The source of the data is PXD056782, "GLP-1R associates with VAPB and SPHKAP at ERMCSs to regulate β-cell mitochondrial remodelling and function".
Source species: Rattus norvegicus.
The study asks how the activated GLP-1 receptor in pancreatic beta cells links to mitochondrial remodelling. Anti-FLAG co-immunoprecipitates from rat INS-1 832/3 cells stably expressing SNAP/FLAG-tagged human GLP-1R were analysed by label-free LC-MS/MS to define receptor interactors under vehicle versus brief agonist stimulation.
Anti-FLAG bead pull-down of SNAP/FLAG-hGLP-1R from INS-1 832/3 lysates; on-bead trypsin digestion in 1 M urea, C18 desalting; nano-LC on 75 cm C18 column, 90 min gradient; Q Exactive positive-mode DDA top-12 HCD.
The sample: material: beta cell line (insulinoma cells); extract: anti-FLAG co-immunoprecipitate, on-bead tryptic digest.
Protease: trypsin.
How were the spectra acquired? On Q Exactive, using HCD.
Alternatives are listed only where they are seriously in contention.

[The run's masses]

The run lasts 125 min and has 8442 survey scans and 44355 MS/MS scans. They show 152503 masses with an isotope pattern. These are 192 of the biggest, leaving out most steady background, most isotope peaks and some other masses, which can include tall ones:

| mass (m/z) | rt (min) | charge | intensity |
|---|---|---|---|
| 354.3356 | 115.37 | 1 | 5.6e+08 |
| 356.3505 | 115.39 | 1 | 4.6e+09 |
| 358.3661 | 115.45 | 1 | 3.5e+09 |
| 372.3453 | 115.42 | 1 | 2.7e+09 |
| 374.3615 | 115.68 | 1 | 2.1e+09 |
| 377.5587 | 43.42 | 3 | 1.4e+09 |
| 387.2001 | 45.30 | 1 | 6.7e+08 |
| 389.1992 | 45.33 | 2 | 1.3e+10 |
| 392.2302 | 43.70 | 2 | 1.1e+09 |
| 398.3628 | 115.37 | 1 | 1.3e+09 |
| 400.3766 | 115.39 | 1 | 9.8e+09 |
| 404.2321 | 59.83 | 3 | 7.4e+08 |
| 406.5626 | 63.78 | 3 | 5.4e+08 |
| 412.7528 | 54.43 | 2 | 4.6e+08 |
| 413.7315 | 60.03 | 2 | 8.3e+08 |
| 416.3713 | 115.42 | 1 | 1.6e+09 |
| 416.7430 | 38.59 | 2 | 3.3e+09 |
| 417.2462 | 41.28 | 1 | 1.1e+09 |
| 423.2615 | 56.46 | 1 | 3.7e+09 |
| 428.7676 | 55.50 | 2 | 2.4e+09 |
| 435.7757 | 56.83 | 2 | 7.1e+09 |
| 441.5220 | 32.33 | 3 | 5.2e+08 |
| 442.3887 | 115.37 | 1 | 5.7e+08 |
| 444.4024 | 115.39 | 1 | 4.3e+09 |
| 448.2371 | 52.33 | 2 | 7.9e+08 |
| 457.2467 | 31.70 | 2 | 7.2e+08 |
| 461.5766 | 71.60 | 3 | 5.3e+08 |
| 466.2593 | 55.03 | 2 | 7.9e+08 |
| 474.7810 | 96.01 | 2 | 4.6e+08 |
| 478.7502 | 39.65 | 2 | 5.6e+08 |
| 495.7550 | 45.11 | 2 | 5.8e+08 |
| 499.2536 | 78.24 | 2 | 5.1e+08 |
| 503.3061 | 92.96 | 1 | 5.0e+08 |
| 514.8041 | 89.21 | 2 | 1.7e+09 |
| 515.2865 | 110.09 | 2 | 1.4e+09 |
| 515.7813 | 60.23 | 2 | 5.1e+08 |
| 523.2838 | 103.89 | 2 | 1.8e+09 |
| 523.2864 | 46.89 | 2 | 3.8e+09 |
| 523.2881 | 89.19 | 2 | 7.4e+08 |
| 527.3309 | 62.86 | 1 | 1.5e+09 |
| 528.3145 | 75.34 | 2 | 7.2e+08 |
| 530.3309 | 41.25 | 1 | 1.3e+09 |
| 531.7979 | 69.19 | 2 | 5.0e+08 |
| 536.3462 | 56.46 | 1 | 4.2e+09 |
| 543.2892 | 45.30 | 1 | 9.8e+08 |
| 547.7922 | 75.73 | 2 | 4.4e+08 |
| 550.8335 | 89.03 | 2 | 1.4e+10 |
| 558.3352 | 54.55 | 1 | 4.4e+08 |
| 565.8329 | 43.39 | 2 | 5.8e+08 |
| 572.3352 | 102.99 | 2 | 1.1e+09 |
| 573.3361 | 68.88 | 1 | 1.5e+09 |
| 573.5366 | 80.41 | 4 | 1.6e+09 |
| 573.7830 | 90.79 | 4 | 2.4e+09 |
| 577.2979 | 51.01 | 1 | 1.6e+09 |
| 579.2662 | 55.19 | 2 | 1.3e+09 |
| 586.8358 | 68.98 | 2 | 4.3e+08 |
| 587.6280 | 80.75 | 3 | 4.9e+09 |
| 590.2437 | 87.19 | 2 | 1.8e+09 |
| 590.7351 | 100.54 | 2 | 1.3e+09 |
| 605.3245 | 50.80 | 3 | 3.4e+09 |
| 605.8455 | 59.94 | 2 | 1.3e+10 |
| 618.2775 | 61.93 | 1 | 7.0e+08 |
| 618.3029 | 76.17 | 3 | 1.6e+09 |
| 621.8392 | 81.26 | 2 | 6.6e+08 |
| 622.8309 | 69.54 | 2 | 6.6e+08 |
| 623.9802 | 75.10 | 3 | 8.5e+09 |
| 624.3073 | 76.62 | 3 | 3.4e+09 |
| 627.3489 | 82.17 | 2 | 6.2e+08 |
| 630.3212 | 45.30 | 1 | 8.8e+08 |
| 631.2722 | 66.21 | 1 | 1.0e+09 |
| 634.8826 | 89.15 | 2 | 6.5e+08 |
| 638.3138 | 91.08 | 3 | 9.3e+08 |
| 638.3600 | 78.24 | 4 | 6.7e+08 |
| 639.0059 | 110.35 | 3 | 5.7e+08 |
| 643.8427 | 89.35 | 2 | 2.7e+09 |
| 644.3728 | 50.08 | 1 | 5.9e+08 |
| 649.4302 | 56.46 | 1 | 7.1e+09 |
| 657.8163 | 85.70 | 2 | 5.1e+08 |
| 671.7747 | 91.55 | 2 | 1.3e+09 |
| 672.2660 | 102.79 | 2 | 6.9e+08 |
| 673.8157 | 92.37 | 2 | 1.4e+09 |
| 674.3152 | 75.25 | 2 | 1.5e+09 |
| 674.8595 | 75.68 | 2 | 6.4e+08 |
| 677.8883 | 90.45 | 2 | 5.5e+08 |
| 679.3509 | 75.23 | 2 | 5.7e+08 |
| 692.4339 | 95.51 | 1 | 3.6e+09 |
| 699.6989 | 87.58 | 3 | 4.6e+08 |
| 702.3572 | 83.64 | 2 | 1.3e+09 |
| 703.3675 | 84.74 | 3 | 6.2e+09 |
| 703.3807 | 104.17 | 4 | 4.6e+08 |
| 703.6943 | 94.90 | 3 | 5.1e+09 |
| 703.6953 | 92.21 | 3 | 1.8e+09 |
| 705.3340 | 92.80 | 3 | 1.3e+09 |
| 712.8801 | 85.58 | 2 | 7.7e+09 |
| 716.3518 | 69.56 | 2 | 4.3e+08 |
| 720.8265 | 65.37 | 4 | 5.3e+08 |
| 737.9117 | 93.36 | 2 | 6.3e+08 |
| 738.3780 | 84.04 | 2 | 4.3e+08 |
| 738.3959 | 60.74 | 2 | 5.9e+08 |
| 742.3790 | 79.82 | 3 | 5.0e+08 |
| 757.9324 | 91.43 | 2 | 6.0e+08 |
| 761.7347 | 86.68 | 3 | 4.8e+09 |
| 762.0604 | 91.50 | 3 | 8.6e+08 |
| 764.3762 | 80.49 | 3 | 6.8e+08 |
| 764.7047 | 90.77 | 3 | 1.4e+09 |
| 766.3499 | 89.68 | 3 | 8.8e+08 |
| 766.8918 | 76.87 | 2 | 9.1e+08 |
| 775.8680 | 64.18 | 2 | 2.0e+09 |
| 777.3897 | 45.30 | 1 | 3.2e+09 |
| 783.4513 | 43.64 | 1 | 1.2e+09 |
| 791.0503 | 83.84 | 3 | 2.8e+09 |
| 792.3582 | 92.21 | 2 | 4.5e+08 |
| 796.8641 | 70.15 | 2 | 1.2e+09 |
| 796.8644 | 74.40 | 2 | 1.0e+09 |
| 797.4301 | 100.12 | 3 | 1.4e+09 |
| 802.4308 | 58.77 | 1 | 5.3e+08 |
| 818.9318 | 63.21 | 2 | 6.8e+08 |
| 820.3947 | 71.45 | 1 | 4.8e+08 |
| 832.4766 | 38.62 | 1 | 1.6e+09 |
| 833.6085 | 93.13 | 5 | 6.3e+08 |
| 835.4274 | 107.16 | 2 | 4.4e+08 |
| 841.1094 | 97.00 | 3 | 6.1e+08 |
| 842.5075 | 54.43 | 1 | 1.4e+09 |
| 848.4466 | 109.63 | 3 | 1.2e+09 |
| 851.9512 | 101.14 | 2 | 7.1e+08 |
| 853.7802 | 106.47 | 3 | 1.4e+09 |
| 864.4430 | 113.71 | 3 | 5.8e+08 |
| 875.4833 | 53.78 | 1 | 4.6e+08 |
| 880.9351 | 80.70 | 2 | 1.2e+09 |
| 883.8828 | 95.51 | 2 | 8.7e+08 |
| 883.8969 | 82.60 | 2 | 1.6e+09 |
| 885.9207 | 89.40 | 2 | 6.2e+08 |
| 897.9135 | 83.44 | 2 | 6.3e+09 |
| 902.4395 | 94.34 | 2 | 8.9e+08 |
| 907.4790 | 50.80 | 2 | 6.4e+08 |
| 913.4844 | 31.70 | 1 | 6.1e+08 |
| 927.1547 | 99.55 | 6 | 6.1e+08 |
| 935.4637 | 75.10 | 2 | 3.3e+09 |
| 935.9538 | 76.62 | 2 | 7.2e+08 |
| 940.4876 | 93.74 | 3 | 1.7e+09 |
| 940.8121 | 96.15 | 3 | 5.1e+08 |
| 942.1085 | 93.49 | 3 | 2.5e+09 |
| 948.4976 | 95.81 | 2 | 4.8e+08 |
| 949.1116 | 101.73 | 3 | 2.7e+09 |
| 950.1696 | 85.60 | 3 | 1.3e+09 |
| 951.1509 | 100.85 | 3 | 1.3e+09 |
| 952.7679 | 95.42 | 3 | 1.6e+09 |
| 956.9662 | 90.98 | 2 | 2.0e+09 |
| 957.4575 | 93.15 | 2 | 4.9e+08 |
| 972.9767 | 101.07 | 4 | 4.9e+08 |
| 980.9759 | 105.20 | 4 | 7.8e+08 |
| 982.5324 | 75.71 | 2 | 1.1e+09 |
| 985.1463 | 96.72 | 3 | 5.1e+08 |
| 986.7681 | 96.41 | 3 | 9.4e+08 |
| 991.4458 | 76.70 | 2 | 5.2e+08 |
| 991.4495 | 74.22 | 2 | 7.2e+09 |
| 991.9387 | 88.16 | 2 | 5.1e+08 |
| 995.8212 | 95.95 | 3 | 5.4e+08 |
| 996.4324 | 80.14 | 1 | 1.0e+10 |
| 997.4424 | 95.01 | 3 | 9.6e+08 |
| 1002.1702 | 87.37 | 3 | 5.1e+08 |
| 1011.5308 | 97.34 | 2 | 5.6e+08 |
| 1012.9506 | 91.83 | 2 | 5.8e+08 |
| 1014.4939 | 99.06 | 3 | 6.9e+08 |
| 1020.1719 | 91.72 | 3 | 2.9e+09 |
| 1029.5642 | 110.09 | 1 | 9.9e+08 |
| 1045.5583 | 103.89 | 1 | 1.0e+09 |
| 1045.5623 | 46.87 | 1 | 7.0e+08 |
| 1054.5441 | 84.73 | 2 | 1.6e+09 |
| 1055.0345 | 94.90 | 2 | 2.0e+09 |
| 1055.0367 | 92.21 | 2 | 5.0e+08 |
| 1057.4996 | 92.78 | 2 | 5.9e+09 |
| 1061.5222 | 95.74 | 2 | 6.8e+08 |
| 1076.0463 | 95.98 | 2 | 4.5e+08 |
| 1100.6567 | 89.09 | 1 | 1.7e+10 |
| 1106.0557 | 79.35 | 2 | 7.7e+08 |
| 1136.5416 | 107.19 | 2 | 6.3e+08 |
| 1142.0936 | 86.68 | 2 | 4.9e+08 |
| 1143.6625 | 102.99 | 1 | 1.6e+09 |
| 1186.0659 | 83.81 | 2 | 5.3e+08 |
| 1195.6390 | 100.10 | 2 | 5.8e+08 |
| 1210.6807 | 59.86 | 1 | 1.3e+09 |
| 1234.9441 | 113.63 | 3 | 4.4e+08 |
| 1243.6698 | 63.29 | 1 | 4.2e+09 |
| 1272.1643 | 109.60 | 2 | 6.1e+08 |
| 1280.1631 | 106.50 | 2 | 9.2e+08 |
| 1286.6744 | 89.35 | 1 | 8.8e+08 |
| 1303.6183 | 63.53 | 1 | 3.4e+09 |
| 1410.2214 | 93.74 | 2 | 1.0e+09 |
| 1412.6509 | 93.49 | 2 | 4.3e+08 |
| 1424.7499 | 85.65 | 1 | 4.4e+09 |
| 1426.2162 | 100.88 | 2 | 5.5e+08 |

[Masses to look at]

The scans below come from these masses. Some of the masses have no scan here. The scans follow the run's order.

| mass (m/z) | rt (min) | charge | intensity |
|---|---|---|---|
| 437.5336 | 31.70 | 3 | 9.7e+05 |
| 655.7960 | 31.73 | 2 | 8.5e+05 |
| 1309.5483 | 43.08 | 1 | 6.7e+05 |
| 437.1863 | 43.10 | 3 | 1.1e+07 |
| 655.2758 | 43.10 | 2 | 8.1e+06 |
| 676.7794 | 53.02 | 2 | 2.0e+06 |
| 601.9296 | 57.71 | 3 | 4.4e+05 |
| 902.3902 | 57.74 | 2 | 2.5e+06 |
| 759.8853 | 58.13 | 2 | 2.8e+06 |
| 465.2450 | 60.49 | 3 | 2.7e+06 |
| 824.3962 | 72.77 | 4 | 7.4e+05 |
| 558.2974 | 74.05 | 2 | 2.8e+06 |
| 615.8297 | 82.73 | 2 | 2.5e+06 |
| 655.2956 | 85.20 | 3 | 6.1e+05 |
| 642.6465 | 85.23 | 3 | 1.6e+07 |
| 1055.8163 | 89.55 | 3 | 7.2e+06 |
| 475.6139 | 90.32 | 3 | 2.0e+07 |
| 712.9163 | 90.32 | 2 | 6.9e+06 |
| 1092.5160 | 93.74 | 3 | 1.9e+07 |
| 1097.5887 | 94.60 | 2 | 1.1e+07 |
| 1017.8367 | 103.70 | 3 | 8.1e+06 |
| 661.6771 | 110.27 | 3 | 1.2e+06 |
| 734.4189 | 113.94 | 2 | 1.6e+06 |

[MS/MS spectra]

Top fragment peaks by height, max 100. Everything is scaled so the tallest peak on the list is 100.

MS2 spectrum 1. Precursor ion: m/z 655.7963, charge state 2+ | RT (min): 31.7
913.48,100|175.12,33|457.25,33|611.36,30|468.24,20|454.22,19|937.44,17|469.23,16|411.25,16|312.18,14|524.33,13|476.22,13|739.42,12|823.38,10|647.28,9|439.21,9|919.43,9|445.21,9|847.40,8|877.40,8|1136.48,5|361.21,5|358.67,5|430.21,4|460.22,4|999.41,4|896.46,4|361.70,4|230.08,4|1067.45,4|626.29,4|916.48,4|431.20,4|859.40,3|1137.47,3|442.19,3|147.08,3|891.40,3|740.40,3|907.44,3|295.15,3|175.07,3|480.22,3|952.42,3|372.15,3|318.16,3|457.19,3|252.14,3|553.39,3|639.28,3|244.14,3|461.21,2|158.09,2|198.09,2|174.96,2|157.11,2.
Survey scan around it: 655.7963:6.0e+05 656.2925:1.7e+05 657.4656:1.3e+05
Assignment: SRDEGYQYHR [0.98]
Identified fragments: 175.12 (y1); 312.18 (y2); 823.38 (y6); 647.28 (p-NH3 2+); 1136.48 (b9); 999.41 (b8); 1067.45 (y8); 295.15 (y2-NH3); 952.42 (y7); 244.14 (b2); 158.09 (y1-NH3); 157.11 (y1-H2O)

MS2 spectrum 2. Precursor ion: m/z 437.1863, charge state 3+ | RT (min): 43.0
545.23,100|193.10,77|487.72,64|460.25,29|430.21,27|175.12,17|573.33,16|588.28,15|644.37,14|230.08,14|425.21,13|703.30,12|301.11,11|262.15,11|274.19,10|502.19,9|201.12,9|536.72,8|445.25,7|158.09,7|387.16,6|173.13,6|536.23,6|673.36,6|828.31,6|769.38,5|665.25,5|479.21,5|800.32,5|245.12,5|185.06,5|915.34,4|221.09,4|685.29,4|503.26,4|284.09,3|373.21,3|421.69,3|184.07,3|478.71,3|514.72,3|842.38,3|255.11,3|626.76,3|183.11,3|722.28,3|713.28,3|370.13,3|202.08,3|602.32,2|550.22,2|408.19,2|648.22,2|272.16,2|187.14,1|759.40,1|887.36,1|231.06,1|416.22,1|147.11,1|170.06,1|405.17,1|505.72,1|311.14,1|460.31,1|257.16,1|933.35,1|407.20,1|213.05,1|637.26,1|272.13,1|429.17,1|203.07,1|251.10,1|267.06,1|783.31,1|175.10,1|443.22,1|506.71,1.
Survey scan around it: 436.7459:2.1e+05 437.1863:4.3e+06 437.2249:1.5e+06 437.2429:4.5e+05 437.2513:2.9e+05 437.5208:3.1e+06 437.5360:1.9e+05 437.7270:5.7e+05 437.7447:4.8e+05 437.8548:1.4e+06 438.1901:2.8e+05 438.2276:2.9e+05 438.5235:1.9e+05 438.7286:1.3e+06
Assignment: GYDDRDYYSR [0.99]
Identified fragments: 545.23 (y8 2+); 193.10 (a2); 487.72 (y7 2+); 430.21 (y6 2+); 175.12 (y1); 588.28 (y4); 425.21 (y3); 703.30 (y5); 262.15 (y2); 502.19 (int. DDRD); 536.72 (y8-NH3 2+); 158.09 (y1-NH3); 387.16 (int. DDR); 536.23 (y8-H2O 2+); 245.12 (y2-NH3); 221.09 (b2); 685.29 (y5-H2O); 421.69 (y6-NH3 2+); 478.71 (y7-H2O 2+); 842.38 (y6-NH3); 626.76 (y9 2+); 722.28 (b6); 550.22 (int. YDDR); 408.19 (y3-NH3); 231.06 (int. DD); 407.20 (y3-H2O); 272.13 (int. DR); 203.07 (int. DD-CO); 251.10 (int. YS)

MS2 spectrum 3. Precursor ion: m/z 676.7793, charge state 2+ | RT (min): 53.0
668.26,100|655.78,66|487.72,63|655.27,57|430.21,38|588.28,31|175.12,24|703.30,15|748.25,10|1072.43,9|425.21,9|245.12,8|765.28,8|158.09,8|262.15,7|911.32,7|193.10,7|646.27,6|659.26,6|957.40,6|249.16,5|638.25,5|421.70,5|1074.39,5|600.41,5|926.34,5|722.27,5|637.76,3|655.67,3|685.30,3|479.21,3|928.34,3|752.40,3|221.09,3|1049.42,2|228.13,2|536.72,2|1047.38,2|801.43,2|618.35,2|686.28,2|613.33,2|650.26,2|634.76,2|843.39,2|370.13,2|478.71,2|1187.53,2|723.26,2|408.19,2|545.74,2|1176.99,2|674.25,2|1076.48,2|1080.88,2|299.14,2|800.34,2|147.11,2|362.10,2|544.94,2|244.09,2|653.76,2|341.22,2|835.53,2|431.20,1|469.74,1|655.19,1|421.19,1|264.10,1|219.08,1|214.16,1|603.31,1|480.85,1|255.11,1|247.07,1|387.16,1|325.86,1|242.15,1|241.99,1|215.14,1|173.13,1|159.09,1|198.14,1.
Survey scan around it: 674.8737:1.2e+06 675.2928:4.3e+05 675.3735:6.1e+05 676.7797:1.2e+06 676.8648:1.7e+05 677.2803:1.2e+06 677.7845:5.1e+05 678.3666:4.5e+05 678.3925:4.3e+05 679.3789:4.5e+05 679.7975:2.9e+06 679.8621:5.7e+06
Compared with scan 2, this peptide measures about 43.01 Da heavier. The peaks in common include that scan's y1, y2, y3, y4, y5, y6 2+ and y7 2+. Shifted by that mass: that scan's b2 to 264.10, b6 to 765.28.
Assignment: [+43.0058]-GYDDRDYYSR [0.85]
Identified fragments: 668.26 (p-NH3 2+); 487.72 (y7 2+); 430.21 (y6 2+); 588.28 (y4); 175.12 (y1); 703.30 (y5); 748.25 (b6-NH3); 1072.43 (y8-NH3); 425.21 (y3); 245.12 (y2-NH3); 765.28 (b6); 158.09 (y1-NH3); 262.15 (y2); 957.40 (y7-NH3); 421.70 (y6-NH3 2+); 685.30 (y5-H2O); 479.21 (y7-NH3 2+); 928.34 (b7); 536.72 (y8-NH3 2+); 686.28 (y5-NH3); 478.71 (y7-H2O 2+); 264.10 (b2); 387.16 (int. DDR)

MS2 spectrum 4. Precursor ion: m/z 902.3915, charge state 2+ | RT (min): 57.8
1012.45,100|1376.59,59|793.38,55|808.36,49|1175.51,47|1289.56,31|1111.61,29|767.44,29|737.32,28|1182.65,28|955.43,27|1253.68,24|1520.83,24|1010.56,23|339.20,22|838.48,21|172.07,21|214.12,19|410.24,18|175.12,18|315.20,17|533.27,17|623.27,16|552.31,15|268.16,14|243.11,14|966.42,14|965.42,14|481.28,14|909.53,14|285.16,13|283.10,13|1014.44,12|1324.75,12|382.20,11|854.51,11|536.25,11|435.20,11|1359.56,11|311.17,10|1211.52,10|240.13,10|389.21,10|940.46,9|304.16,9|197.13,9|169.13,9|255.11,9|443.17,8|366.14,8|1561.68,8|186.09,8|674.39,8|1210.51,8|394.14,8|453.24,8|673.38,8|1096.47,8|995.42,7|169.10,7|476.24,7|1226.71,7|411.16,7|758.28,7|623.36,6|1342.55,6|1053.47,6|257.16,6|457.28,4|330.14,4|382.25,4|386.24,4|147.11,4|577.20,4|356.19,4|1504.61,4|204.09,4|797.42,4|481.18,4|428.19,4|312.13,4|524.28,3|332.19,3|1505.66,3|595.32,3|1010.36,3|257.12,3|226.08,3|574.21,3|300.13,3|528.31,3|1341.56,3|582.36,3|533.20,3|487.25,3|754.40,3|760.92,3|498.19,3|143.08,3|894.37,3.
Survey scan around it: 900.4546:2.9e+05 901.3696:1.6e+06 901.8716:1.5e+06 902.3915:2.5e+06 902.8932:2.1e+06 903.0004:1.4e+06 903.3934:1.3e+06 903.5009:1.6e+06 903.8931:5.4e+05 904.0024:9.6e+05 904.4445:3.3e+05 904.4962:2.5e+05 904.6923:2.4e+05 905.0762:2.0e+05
Assignment: GNAGQSNYGFANSTMER [0.99]
Identified fragments: 1012.45 (y9); 1376.59 (y12); 808.36 (y7); 1175.51 (y10); 1289.56 (y11); 737.32 (y6); 955.43 (y8); 172.07 (b2); 175.12 (y1); 243.11 (b3); 283.10 (b4-NH3); 536.25 (y4); 435.20 (y3); 1359.56 (y12-NH3); 304.16 (y2); 1561.68 (y14); 995.42 (y9-NH3); 411.16 (b5-NH3); 330.14 (int. QSN); 428.19 (b5); 312.13 (int. QSN-H2O); 257.12 (int. AGQ); 226.08 (b3-NH3); 300.13 (b4); 498.19 (b6-NH3)
Apparently also in the isolation window: MGGGGTMNMGDPYGSGGQK, charge 2, m/z 901.37; its peaks: 147.11 (y1); 332.19 (y3); 389.21 (y4); 476.24 (y5); 533.27 (y6); 793.38 (y8); 1096.47 (y11); 1210.51 (y12); 1341.56 (y13)

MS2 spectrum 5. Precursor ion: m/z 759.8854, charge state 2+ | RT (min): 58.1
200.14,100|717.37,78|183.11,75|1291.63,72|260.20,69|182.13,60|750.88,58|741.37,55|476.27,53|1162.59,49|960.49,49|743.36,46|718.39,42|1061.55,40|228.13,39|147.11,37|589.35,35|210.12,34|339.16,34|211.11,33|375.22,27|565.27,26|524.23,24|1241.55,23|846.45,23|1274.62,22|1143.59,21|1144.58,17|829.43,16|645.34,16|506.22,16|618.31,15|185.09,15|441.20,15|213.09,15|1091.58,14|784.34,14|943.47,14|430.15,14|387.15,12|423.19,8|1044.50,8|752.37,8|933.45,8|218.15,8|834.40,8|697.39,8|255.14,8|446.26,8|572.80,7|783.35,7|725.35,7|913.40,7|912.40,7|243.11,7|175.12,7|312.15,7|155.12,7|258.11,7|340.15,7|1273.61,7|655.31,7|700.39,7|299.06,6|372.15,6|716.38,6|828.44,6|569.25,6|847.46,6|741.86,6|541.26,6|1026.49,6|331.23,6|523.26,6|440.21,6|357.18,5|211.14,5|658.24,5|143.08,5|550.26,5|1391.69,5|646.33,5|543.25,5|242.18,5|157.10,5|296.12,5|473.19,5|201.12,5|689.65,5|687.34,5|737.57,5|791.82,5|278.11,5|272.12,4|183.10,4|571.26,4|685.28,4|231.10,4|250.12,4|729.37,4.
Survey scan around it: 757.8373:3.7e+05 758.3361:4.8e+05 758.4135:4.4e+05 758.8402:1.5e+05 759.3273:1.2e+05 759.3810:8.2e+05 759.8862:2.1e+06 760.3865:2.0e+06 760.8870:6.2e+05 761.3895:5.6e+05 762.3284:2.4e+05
Assignment: QVETTNQELTDLK [0.99]
Identified fragments: 200.14 (a2); 1291.63 (y11); 260.20 (y2); 750.88 (p-H2O 2+); 476.27 (y4); 1162.59 (y10); 960.49 (y8); 718.39 (y6); 1061.55 (y9); 228.13 (b2); 147.11 (y1); 589.35 (y5); 210.12 (b2-H2O); 339.16 (b3-H2O); 211.11 (b2-NH3); 375.22 (y3); 1241.55 (b11-H2O); 846.45 (y7); 1274.62 (y11-NH3); 1144.58 (y10-H2O); 829.43 (y7-NH3); 441.20 (b4-NH3); 213.09 (int. ET-H2O); 784.34 (b7-NH3); 943.47 (y8-NH3); 783.35 (b7-H2O); 913.40 (b8-H2O M+1); 912.40 (b8-H2O); 243.11 (int. NQ); 258.11 (int. QE); 340.15 (b3-NH3); 1273.61 (y11-H2O); 700.39 (y6-H2O); 372.15 (int. NQE); 828.44 (y7-H2O); 541.26 (b5-H2O); 440.21 (b4-H2O); 357.18 (b3); 242.18 (y2-H2O); 687.34 (y12-NH3 2+); 231.10 (int. ET)

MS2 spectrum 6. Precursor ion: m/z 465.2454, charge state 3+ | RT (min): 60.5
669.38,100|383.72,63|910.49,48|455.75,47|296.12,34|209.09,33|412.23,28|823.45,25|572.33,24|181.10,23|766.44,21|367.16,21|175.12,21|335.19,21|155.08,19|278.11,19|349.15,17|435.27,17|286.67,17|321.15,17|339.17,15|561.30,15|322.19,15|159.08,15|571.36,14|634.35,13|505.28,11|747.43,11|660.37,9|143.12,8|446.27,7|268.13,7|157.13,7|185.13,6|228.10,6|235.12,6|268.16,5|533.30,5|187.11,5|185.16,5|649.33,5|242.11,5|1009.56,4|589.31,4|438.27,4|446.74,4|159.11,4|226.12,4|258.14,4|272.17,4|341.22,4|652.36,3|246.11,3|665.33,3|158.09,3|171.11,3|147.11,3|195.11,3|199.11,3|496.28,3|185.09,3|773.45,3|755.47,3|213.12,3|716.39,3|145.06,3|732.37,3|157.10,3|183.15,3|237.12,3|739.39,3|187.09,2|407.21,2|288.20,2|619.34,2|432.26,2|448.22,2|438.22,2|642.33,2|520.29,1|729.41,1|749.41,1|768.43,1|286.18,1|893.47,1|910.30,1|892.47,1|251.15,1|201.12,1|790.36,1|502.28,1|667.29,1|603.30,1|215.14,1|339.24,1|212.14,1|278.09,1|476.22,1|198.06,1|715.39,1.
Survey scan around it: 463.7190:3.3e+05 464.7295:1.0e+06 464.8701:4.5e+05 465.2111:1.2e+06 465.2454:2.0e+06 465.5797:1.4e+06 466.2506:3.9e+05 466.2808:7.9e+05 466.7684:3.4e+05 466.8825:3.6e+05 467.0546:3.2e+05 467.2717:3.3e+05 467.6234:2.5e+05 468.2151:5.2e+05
Assignment: EPSAVSGPPHLFR [0.99]
Identified fragments: 669.38 (y5); 383.72 (y6 2+); 910.49 (y8); 455.75 (y8 2+); 296.12 (b3-H2O); 209.09 (b2-H2O); 412.23 (y7 2+); 823.45 (y7); 572.33 (y4); 766.44 (y6); 367.16 (b4-H2O); 175.12 (y1); 335.19 (y5 2+); 155.08 (int. GP); 435.27 (y3); 286.67 (y4 2+); 339.17 (int. SGPP); 322.19 (y2); 159.08 (int. SA); 505.28 (y9 2+); 143.12 (int. AV-CO); 235.12 (int. PH); 187.11 (int. VS); 242.11 (int. SGP); 1009.56 (y9); 446.74 (y8-H2O 2+); 159.11 (int. VS-CO); 258.14 (int. SAV); 652.36 (y5-NH3); 158.09 (y1-NH3); 171.11 (int. AV); 195.11 (int. PP); 199.11 (a2); 496.28 (y9-H2O 2+); 185.09 (int. PS); 145.06 (int. SG); 157.10 (int. PS-CO); 749.41 (y6-NH3); 893.47 (y8-NH3); 892.47 (y8-H2O); 251.15 (int. HL)

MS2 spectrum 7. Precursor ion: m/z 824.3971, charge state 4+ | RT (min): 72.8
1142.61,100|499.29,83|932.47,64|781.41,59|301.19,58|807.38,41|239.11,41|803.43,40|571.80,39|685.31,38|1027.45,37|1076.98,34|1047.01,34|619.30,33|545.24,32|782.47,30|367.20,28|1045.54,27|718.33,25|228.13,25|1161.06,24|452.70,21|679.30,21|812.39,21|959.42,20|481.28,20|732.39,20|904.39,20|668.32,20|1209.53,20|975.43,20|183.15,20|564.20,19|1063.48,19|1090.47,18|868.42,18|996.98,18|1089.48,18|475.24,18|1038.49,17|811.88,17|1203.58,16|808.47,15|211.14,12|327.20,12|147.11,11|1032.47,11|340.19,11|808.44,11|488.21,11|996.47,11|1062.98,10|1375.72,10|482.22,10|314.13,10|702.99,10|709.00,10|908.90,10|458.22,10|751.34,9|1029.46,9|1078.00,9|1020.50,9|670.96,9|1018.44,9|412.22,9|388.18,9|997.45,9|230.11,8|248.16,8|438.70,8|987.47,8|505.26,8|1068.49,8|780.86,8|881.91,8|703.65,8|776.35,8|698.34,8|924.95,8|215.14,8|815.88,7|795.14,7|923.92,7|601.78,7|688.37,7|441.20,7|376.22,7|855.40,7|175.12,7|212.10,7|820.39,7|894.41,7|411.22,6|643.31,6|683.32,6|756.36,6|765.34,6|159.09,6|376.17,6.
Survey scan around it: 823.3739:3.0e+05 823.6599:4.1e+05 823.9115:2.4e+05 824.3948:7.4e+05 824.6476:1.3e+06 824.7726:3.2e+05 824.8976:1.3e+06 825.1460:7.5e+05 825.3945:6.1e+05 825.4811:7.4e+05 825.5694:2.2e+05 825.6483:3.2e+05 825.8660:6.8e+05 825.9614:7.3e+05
Assignment: no peptide assigned

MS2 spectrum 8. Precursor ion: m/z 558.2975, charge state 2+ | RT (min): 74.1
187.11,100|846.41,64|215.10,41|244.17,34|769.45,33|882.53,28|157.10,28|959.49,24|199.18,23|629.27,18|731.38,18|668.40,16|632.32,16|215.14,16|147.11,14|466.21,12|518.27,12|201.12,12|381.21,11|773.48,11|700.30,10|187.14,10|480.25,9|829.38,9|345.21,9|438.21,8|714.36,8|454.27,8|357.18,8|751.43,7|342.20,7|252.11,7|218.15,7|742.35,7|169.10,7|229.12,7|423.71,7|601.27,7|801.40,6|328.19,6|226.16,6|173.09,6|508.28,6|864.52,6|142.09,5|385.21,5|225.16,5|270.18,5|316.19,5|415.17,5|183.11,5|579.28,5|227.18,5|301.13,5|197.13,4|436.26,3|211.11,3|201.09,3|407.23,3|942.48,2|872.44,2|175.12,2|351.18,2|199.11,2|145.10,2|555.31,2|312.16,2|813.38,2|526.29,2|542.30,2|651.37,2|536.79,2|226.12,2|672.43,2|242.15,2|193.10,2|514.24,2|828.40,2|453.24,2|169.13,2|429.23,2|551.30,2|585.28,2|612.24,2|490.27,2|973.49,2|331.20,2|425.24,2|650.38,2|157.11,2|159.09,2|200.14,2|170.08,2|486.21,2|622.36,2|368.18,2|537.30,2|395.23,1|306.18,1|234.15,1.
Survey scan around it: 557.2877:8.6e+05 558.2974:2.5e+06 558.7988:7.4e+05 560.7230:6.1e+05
Assignment: [+43.0058]-LIDVNHYAK [0.75]
Identified fragments: 846.41 (y7); 157.10 (b1); 959.49 (y8); 731.38 (y6); 632.32 (y5); 147.11 (y1); 466.21 (int. DVNH); 518.27 (y4); 201.12 (y2-NH3); 381.21 (y3); 480.25 (y8 2+); 829.38 (y7-NH3); 714.36 (y6-NH3); 218.15 (y2); 423.71 (y7 2+); 328.19 (int. IDV); 385.21 (b3); 270.18 (b2); 415.17 (int. NHY); 942.48 (y8-NH3); 351.18 (int. VNH); 514.24 (int. VNHY); 828.40 (y7-H2O); 200.14 (y2-H2O); 486.21 (int. NHYA)

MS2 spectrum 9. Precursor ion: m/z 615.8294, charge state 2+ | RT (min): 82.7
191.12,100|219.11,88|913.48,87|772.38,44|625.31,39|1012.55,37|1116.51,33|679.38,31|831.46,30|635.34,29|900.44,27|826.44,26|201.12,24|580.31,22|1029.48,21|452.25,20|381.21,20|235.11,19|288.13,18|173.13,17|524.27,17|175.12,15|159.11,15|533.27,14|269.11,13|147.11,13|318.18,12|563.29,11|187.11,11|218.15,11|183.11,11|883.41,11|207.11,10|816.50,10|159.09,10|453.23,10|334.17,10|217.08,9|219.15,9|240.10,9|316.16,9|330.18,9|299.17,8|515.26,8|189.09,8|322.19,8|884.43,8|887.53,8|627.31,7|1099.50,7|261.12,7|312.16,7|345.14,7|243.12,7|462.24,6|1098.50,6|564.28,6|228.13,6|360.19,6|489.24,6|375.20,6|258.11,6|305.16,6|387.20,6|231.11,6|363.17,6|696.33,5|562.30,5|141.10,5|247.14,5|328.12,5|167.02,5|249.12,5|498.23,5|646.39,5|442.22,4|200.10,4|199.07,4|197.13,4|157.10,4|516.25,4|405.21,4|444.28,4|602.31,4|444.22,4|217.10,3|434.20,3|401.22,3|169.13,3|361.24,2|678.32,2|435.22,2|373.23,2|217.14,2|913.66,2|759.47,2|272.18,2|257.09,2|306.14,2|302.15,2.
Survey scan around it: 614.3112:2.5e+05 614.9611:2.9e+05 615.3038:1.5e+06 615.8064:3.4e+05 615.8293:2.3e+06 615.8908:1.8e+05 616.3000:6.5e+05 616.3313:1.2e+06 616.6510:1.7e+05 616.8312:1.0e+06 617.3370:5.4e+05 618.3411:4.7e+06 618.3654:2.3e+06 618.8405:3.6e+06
Assignment: AFVSFVQAYAK [0.99]
Identified fragments: 191.12 (a2); 219.11 (b2); 913.48 (y8); 1012.55 (y9); 679.38 (y6); 826.44 (y7); 201.12 (y2-NH3); 580.31 (y5); 452.25 (y4); 381.21 (y3); 235.11 (int. SF); 159.11 (int. VS-CO); 147.11 (y1); 318.18 (b3); 563.29 (y5-NH3); 187.11 (int. VS); 218.15 (y2); 207.11 (int. SF-CO); 334.17 (int. FVS); 219.15 (int. FV-CO); 316.16 (int. FVS-H2O); 299.17 (int. VQA); 228.13 (int. VQ); 375.20 (int. FVQ); 387.20 (b4-H2O); 363.17 (int. QAY); 247.14 (int. FV); 200.10 (int. QA); 405.21 (b4); 217.10 (int. SF-H2O); 306.14 (int. AYA)

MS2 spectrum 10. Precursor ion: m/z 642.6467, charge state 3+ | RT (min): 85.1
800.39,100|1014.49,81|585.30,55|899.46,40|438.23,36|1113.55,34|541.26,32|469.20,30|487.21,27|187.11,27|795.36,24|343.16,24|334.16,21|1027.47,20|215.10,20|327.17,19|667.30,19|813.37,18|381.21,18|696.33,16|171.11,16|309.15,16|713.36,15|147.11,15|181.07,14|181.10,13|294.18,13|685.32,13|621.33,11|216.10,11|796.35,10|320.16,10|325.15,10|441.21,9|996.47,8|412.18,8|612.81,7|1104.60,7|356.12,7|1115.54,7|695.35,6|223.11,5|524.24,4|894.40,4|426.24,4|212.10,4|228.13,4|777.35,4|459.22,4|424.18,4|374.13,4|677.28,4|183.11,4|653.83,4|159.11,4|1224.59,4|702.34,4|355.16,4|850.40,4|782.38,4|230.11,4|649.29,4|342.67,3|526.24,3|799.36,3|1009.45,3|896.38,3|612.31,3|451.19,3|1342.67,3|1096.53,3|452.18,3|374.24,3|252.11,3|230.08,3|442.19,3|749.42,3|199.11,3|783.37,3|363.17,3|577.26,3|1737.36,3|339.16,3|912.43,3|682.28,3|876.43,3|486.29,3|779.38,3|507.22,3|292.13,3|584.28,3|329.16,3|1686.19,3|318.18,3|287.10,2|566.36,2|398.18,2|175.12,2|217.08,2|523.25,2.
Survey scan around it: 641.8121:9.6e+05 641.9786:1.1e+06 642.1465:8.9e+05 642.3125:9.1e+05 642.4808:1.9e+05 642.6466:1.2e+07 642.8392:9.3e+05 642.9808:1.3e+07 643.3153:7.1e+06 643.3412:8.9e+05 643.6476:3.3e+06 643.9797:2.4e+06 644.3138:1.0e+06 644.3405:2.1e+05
Assignment: LGGDGSPTQVDVSQFGSFK [0.99]
Identified fragments: 800.39 (y7); 1014.49 (y9); 585.30 (y5); 899.46 (y8); 438.23 (y4); 1113.55 (y10); 541.26 (int. PTQVD); 469.20 (b6-H2O); 487.21 (b6); 187.11 (int. VS); 795.36 (b9-H2O); 343.16 (b4); 1027.47 (b11); 215.10 (int. VD); 327.17 (int. PTQ); 667.30 (b8-H2O); 813.37 (b9); 381.21 (y3); 696.33 (y6-NH3); 171.11 (b2); 309.15 (int. PTQ-H2O); 713.36 (y6); 147.11 (y1); 181.10 (int. PT-H2O); 294.18 (y2); 685.32 (b8); 216.10 (int. SQ); 325.15 (b4-H2O); 996.47 (y9-H2O); 695.35 (y6-H2O); 426.24 (int. PTQV); 212.10 (int. TQ-H2O); 228.13 (b3); 459.22 (a6); 159.11 (int. VS-CO); 1224.59 (y11-NH3); 782.38 (y7-H2O); 230.11 (int. TQ); 1009.45 (b11-H2O); 612.31 (y11-H2O 2+); 1342.67 (y12); 1096.53 (y10-NH3); 230.08 (int. GGD); 199.11 (int. PT); 783.37 (y7-NH3); 912.43 (b10); 292.13 (int. FGS); 287.10 (int. GGDG)

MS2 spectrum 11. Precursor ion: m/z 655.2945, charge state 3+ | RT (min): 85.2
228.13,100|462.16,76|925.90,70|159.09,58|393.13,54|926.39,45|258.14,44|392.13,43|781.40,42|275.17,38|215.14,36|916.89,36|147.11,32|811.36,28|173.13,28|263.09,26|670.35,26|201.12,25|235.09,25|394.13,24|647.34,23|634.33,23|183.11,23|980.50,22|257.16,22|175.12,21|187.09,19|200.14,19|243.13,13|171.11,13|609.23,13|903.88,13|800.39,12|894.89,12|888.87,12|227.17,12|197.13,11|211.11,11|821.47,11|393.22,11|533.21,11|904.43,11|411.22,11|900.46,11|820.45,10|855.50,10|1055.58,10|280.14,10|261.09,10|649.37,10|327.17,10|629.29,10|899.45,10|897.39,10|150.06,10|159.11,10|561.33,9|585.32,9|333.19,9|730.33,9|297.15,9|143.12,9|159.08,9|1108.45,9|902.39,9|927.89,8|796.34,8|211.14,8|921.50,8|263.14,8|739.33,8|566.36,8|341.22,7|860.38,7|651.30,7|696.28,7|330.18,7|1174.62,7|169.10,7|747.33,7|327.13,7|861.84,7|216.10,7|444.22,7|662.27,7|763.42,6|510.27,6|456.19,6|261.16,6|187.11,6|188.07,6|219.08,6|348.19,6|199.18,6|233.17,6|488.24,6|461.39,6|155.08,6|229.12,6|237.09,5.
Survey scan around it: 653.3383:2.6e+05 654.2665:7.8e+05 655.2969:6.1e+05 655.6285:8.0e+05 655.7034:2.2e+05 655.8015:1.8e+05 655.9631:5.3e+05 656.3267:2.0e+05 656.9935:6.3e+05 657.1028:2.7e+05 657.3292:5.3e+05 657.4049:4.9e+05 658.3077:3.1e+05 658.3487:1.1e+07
Assignment: LGGDGSPTQVDVSQFGSFK, carrying a calcium ion in place of two protons (+37.947 Da) at an undetermined site [0.35]
Identified fragments: 228.13 (b3); 925.90 (y18 2+); 916.89 (y18-H2O 2+); 147.11 (y1); 811.36 (y15 2+); 200.14 (a3); 171.11 (b2); 800.39 (y7); 888.87 (y17-NH3 2+); 211.11 (y4-NH3 2+); 327.17 (int. PTQ); 897.39 (y17 2+); 730.33 (y13-H2O 2+); 143.12 (a2); 739.33 (y13 2+)

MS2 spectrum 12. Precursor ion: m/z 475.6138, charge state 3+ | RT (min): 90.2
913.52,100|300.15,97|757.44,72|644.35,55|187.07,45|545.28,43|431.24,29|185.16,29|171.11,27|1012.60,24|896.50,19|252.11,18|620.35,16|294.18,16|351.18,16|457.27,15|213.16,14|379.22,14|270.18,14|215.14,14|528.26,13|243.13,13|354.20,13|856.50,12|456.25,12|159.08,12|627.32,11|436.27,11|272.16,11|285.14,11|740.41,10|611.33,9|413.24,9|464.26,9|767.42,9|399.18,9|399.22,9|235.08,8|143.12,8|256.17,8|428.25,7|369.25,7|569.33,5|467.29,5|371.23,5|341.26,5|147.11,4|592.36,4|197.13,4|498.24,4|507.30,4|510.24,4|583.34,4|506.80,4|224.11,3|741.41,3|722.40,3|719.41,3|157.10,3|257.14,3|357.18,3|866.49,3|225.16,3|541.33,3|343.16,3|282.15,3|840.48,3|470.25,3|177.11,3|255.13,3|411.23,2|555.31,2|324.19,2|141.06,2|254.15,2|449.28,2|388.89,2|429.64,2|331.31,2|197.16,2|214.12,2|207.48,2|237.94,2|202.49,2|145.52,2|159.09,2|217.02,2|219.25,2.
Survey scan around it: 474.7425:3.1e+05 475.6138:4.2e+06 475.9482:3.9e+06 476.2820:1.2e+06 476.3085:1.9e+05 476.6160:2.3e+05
Assignment: IGELVGVLVNHFK [0.99]
Identified fragments: 913.52 (y8); 300.15 (b3); 757.44 (y6); 644.35 (y5); 187.07 (int. GE); 545.28 (y4); 431.24 (y3); 185.16 (int. LV-CO); 171.11 (b2); 1012.60 (y9); 896.50 (y8-NH3); 252.11 (int. NH); 294.18 (y2); 351.18 (int. VNH); 457.27 (y8 2+); 213.16 (int. LV); 379.22 (y6 2+); 270.18 (int. LVG); 215.14 (int. EL-CO); 528.26 (y4-NH3); 243.13 (int. EL); 856.50 (y7); 159.08 (int. GE-CO); 627.32 (y5-NH3); 272.16 (a3); 285.14 (int. HF); 740.41 (y6-NH3); 413.24 (b4); 464.26 (int. LVNH); 399.18 (int. NHF); 399.22 (int. GELV); 143.12 (a2); 256.17 (int. VGV); 369.25 (int. LVGV); 569.33 (b6); 147.11 (y1); 498.24 (int. VNHF); 507.30 (y9 2+ M+1); 506.80 (y9 2+); 224.11 (int. NH-CO); 157.10 (int. VG); 257.14 (int. HF-CO); 541.33 (a6); 282.15 (b3-H2O); 214.12 (int. VN)

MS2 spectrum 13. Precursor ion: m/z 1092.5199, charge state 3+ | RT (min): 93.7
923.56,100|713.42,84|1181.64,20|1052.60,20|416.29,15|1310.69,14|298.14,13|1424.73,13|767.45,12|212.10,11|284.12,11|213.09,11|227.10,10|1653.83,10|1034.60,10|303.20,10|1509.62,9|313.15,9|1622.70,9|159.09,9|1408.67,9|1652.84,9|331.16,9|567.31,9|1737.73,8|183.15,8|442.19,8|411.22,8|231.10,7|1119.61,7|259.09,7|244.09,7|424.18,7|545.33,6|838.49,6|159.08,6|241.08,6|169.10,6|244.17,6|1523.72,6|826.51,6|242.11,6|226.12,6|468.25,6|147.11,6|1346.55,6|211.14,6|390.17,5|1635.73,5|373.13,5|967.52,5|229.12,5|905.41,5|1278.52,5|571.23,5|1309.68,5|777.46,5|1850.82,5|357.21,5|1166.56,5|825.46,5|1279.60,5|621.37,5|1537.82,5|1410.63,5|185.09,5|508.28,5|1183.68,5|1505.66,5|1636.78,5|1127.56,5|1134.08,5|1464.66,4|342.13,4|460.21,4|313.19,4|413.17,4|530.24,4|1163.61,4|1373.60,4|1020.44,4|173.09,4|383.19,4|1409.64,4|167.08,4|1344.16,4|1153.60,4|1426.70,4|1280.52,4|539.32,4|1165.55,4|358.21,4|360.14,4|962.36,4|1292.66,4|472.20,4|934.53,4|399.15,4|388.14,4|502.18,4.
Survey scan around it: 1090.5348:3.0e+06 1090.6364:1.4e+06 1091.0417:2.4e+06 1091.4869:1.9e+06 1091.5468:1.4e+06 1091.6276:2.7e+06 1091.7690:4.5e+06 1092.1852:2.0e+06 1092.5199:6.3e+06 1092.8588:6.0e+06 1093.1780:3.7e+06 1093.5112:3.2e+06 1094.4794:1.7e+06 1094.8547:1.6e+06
Assignment: ASATEEEDFTQHYIDLNEEEPLPAELGVK picked at isotope +1 [0.99]
Identified fragments: 923.56 (y9); 713.42 (y7); 1181.64 (y11); 1052.60 (y10); 416.29 (y4); 1310.69 (y12); 298.14 (int. PAE); 1424.73 (y13); 212.10 (b3-H2O); 213.09 (int. TE-H2O); 227.10 (int. EP); 1653.83 (y15 M+1); 303.20 (y3); 1509.62 (b13); 313.15 (b4-H2O); 1622.70 (b14); 1652.84 (y15); 331.16 (b4); 567.31 (int. PAELGV); 1737.73 (b15); 183.15 (int. PL-CO); 442.19 (b5-H2O); 411.22 (int. LPAE); 231.10 (int. TE); 259.09 (int. EE); 244.09 (int. NE); 545.33 (y5); 159.08 (b2); 241.08 (int. EE-H2O); 169.10 (int. PA); 826.51 (y8); 468.25 (int. PAELG); 147.11 (y1); 1346.55 (b12); 211.14 (int. PL); 373.13 (int. NEE); 229.12 (int. ID); 571.23 (b6-H2O); 1850.82 (b16); 357.21 (y7 2+); 621.37 (int. PLPAEL); 1537.82 (y14); 508.28 (int. PLPAE); 342.13 (int. TEE-H2O); 460.21 (b5); 530.24 (int. TQHY); 173.09 (int. AT); 360.14 (int. TEE); 472.20 (int. DLNE); 388.14 (int. EEE); 502.18 (int. NEEE)

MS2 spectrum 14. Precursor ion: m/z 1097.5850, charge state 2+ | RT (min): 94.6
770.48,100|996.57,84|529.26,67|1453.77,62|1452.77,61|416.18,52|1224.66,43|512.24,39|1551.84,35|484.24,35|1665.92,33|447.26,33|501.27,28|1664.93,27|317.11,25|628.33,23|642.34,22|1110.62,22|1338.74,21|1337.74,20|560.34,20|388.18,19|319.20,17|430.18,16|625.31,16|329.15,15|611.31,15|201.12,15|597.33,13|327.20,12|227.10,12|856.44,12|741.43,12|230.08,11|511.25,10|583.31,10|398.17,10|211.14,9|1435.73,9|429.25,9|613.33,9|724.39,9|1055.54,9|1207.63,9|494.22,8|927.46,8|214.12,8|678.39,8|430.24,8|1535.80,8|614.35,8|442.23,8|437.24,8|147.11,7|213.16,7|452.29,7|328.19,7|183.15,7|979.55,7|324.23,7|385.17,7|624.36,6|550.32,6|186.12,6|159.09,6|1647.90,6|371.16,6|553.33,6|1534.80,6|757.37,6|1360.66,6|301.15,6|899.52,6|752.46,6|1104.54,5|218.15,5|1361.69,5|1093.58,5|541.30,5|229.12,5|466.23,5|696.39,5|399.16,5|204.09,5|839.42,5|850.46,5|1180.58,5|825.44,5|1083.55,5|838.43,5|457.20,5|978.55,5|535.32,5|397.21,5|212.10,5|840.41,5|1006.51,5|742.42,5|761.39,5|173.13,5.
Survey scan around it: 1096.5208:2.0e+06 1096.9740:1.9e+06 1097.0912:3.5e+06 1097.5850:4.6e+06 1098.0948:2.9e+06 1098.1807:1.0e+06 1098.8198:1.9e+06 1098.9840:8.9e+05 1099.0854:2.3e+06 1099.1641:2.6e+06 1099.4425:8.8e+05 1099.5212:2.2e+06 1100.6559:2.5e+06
Assignment: ISDNVLVDINNPEPLIQTAK picked at isotope +1 [0.90]
Identified fragments: 770.48 (y7); 996.57 (y9); 529.26 (b5); 1453.77 (y13 M+1); 1452.77 (y13); 416.18 (int. SDNV); 1224.66 (y11); 512.24 (b5-NH3); 1551.84 (y14); 1665.92 (y15 M+1); 447.26 (y4); 501.27 (a5); 1664.93 (y15); 317.11 (int. SDN); 642.34 (b6); 1110.62 (y10); 1338.74 (y12 M+1); 1337.74 (y12); 560.34 (y5); 319.20 (y3); 625.31 (b6-NH3); 329.15 (int. DNV); 201.12 (b2); 327.20 (int. NVL); 227.10 (int. PE); 856.44 (b8); 230.08 (int. DN); 511.25 (b5-H2O); 211.14 (int. PL); 429.25 (y4-H2O); 724.39 (b7-NH3); 1207.63 (y11-NH3); 214.12 (int. NV); 1535.80 (y14-NH3 M+1); 614.35 (a6); 442.23 (int. DNVL); 437.24 (int. PEPL); 147.11 (y1); 213.16 (int. VL); 452.29 (int. PLIQ); 328.19 (int. LVD); 183.15 (int. PL-CO); 979.55 (y9-NH3); 324.23 (int. PLI); 550.32 (int. PEPLI); 186.12 (int. NV-CO); 1647.90 (y15-NH3); 553.33 (int. PLIQT); 1534.80 (y14-NH3); 301.15 (int. QTA); 899.52 (y8); 752.46 (y7-H2O); 218.15 (y2); 229.12 (int. DI); 839.42 (b8-H2O M+1); 1180.58 (b11-NH3); 838.43 (b8-H2O); 457.20 (int. DINN); 978.55 (y9-H2O); 212.10 (int. NP); 173.13 (a2)

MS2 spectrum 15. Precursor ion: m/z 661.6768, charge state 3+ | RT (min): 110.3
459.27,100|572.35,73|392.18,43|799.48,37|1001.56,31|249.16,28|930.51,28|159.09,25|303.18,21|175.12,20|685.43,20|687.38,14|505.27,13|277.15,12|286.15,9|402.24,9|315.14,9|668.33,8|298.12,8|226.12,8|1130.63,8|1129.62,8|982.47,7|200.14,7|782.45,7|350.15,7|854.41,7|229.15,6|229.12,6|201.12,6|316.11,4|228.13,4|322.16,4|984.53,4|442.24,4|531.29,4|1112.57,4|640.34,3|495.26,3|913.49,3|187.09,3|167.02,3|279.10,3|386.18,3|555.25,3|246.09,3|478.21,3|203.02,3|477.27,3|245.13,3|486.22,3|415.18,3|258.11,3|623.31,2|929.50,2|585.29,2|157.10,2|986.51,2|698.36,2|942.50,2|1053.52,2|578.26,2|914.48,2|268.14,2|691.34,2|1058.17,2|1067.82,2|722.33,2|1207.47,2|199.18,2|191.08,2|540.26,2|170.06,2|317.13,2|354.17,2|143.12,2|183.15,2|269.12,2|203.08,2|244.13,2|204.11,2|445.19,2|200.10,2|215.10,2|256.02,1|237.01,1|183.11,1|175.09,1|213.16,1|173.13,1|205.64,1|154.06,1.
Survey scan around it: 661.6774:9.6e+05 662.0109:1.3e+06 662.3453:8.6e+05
Assignment: LYDLYWQAMNLLGVQR [0.99]
Identified fragments: 459.27 (y4); 572.35 (y5); 392.18 (b3); 799.48 (y7); 1001.56 (y9); 249.16 (a2); 930.51 (y8); 159.09 (Imm-W); 303.18 (y2); 175.12 (y1); 685.43 (y6); 505.27 (b4); 277.15 (b2); 286.15 (y2-NH3); 402.24 (y3); 315.14 (int. WQ); 668.33 (b5); 1130.63 (y10 M+1); 1129.62 (y10); 982.47 (b7); 200.14 (int. NL-CO); 782.45 (y7-NH3); 350.15 (int. YW); 854.41 (b6); 229.12 (int. DL); 201.12 (int. DL-CO); 228.13 (int. NL); 322.16 (int. YW-CO); 984.53 (y9-NH3); 442.24 (y4-NH3); 640.34 (a5); 913.49 (y8-NH3); 279.10 (int. YD); 386.18 (int. WQA); 555.25 (int. YDLY); 246.09 (int. MN); 478.21 (int. YWQ); 477.27 (a4); 157.10 (int. GV); 578.26 (int. DLYW); 317.13 (int. AMN); 203.08 (int. AM); 445.19 (int. QAMN); 200.10 (int. QA)

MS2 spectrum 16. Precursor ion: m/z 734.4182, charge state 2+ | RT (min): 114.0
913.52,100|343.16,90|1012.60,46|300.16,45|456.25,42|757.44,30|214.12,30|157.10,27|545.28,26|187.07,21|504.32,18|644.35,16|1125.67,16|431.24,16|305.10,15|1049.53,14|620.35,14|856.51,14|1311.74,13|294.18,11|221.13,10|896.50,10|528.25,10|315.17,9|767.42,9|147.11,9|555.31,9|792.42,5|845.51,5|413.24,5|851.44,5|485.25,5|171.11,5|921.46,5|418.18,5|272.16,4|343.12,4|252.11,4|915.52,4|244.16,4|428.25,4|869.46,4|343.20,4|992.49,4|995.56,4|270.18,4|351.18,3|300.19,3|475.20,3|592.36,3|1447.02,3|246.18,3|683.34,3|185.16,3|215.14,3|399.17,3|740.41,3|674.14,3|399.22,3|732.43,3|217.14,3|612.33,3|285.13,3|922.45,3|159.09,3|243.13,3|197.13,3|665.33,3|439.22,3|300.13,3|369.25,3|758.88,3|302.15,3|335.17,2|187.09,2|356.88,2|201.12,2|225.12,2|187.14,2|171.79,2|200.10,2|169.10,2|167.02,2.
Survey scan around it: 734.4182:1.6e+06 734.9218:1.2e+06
Compared with scan 12, the neutral mass is about 43.00 Da heavier. Shared peaks include scan 12's y2, y3, y4, y5, y6, y7, y8 and y9. Shifted by that mass: that scan's b2 to 214.12, b3 to 343.16, b4 to 456.25, b6 to 612.33.
Assignment: [+43.0058]-IGELVGVLVNHFK [0.90]
Identified fragments: 913.52 (y8); 343.16 (b3); 1012.60 (y9); 300.16 (int. GEL); 456.25 (b4); 757.44 (y6); 214.12 (b2); 157.10 (b1); 545.28 (y4); 187.07 (int. GE); 644.35 (y5); 1125.67 (y10); 431.24 (y3); 856.51 (y7); 1311.74 (y12); 294.18 (y2); 896.50 (y8-NH3); 528.25 (y4-NH3); 315.17 (a3); 147.11 (y1); 555.31 (b5); 252.11 (int. NH); 428.25 (a4); 995.56 (y9-NH3); 270.18 (int. LVG); 351.18 (int. VNH); 399.17 (int. NHF); 740.41 (y6-NH3); 399.22 (int. GELV); 612.33 (b6); 285.13 (int. HF); 369.25 (int. LVGV)

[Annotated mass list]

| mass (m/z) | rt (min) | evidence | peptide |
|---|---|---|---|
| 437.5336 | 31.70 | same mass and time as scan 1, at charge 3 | SRDEGYQYHR |
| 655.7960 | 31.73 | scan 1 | SRDEGYQYHR |
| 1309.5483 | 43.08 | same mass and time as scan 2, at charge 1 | GYDDRDYYSR |
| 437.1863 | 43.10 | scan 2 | GYDDRDYYSR |
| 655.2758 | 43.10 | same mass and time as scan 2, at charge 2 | GYDDRDYYSR |
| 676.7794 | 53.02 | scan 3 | [+43.0058]-GYDDRDYYSR |
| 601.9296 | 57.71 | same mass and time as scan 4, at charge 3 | GNAGQSNYGFANSTMER |
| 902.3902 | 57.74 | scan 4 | GNAGQSNYGFANSTMER |
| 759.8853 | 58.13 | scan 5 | QVETTNQELTDLK |
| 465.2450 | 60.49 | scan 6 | EPSAVSGPPHLFR |
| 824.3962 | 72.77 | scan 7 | no label |
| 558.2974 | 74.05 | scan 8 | [+43.0058]-LIDVNHYAK (uncertain) |
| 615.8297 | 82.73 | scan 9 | AFVSFVQAYAK |
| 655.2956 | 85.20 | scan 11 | LGGDGSPTQVDVSQFGSFK with a calcium ion in place of two protons (+37.947 Da) (unlocalised) (only a guess) |
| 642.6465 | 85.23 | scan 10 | LGGDGSPTQVDVSQFGSFK |
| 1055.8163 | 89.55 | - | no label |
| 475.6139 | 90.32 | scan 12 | IGELVGVLVNHFK |
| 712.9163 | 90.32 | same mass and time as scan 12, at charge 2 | IGELVGVLVNHFK |
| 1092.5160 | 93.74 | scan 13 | ASATEEEDFTQHYIDLNEEEPLPAELGVK picked at isotope +1 |
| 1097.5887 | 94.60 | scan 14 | ISDNVLVDINNPEPLIQTAK picked at isotope +1 |
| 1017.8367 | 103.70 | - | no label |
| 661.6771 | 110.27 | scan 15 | LYDLYWQAMNLLGVQR |
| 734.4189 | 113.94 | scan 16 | [+43.0058]-IGELVGVLVNHFK |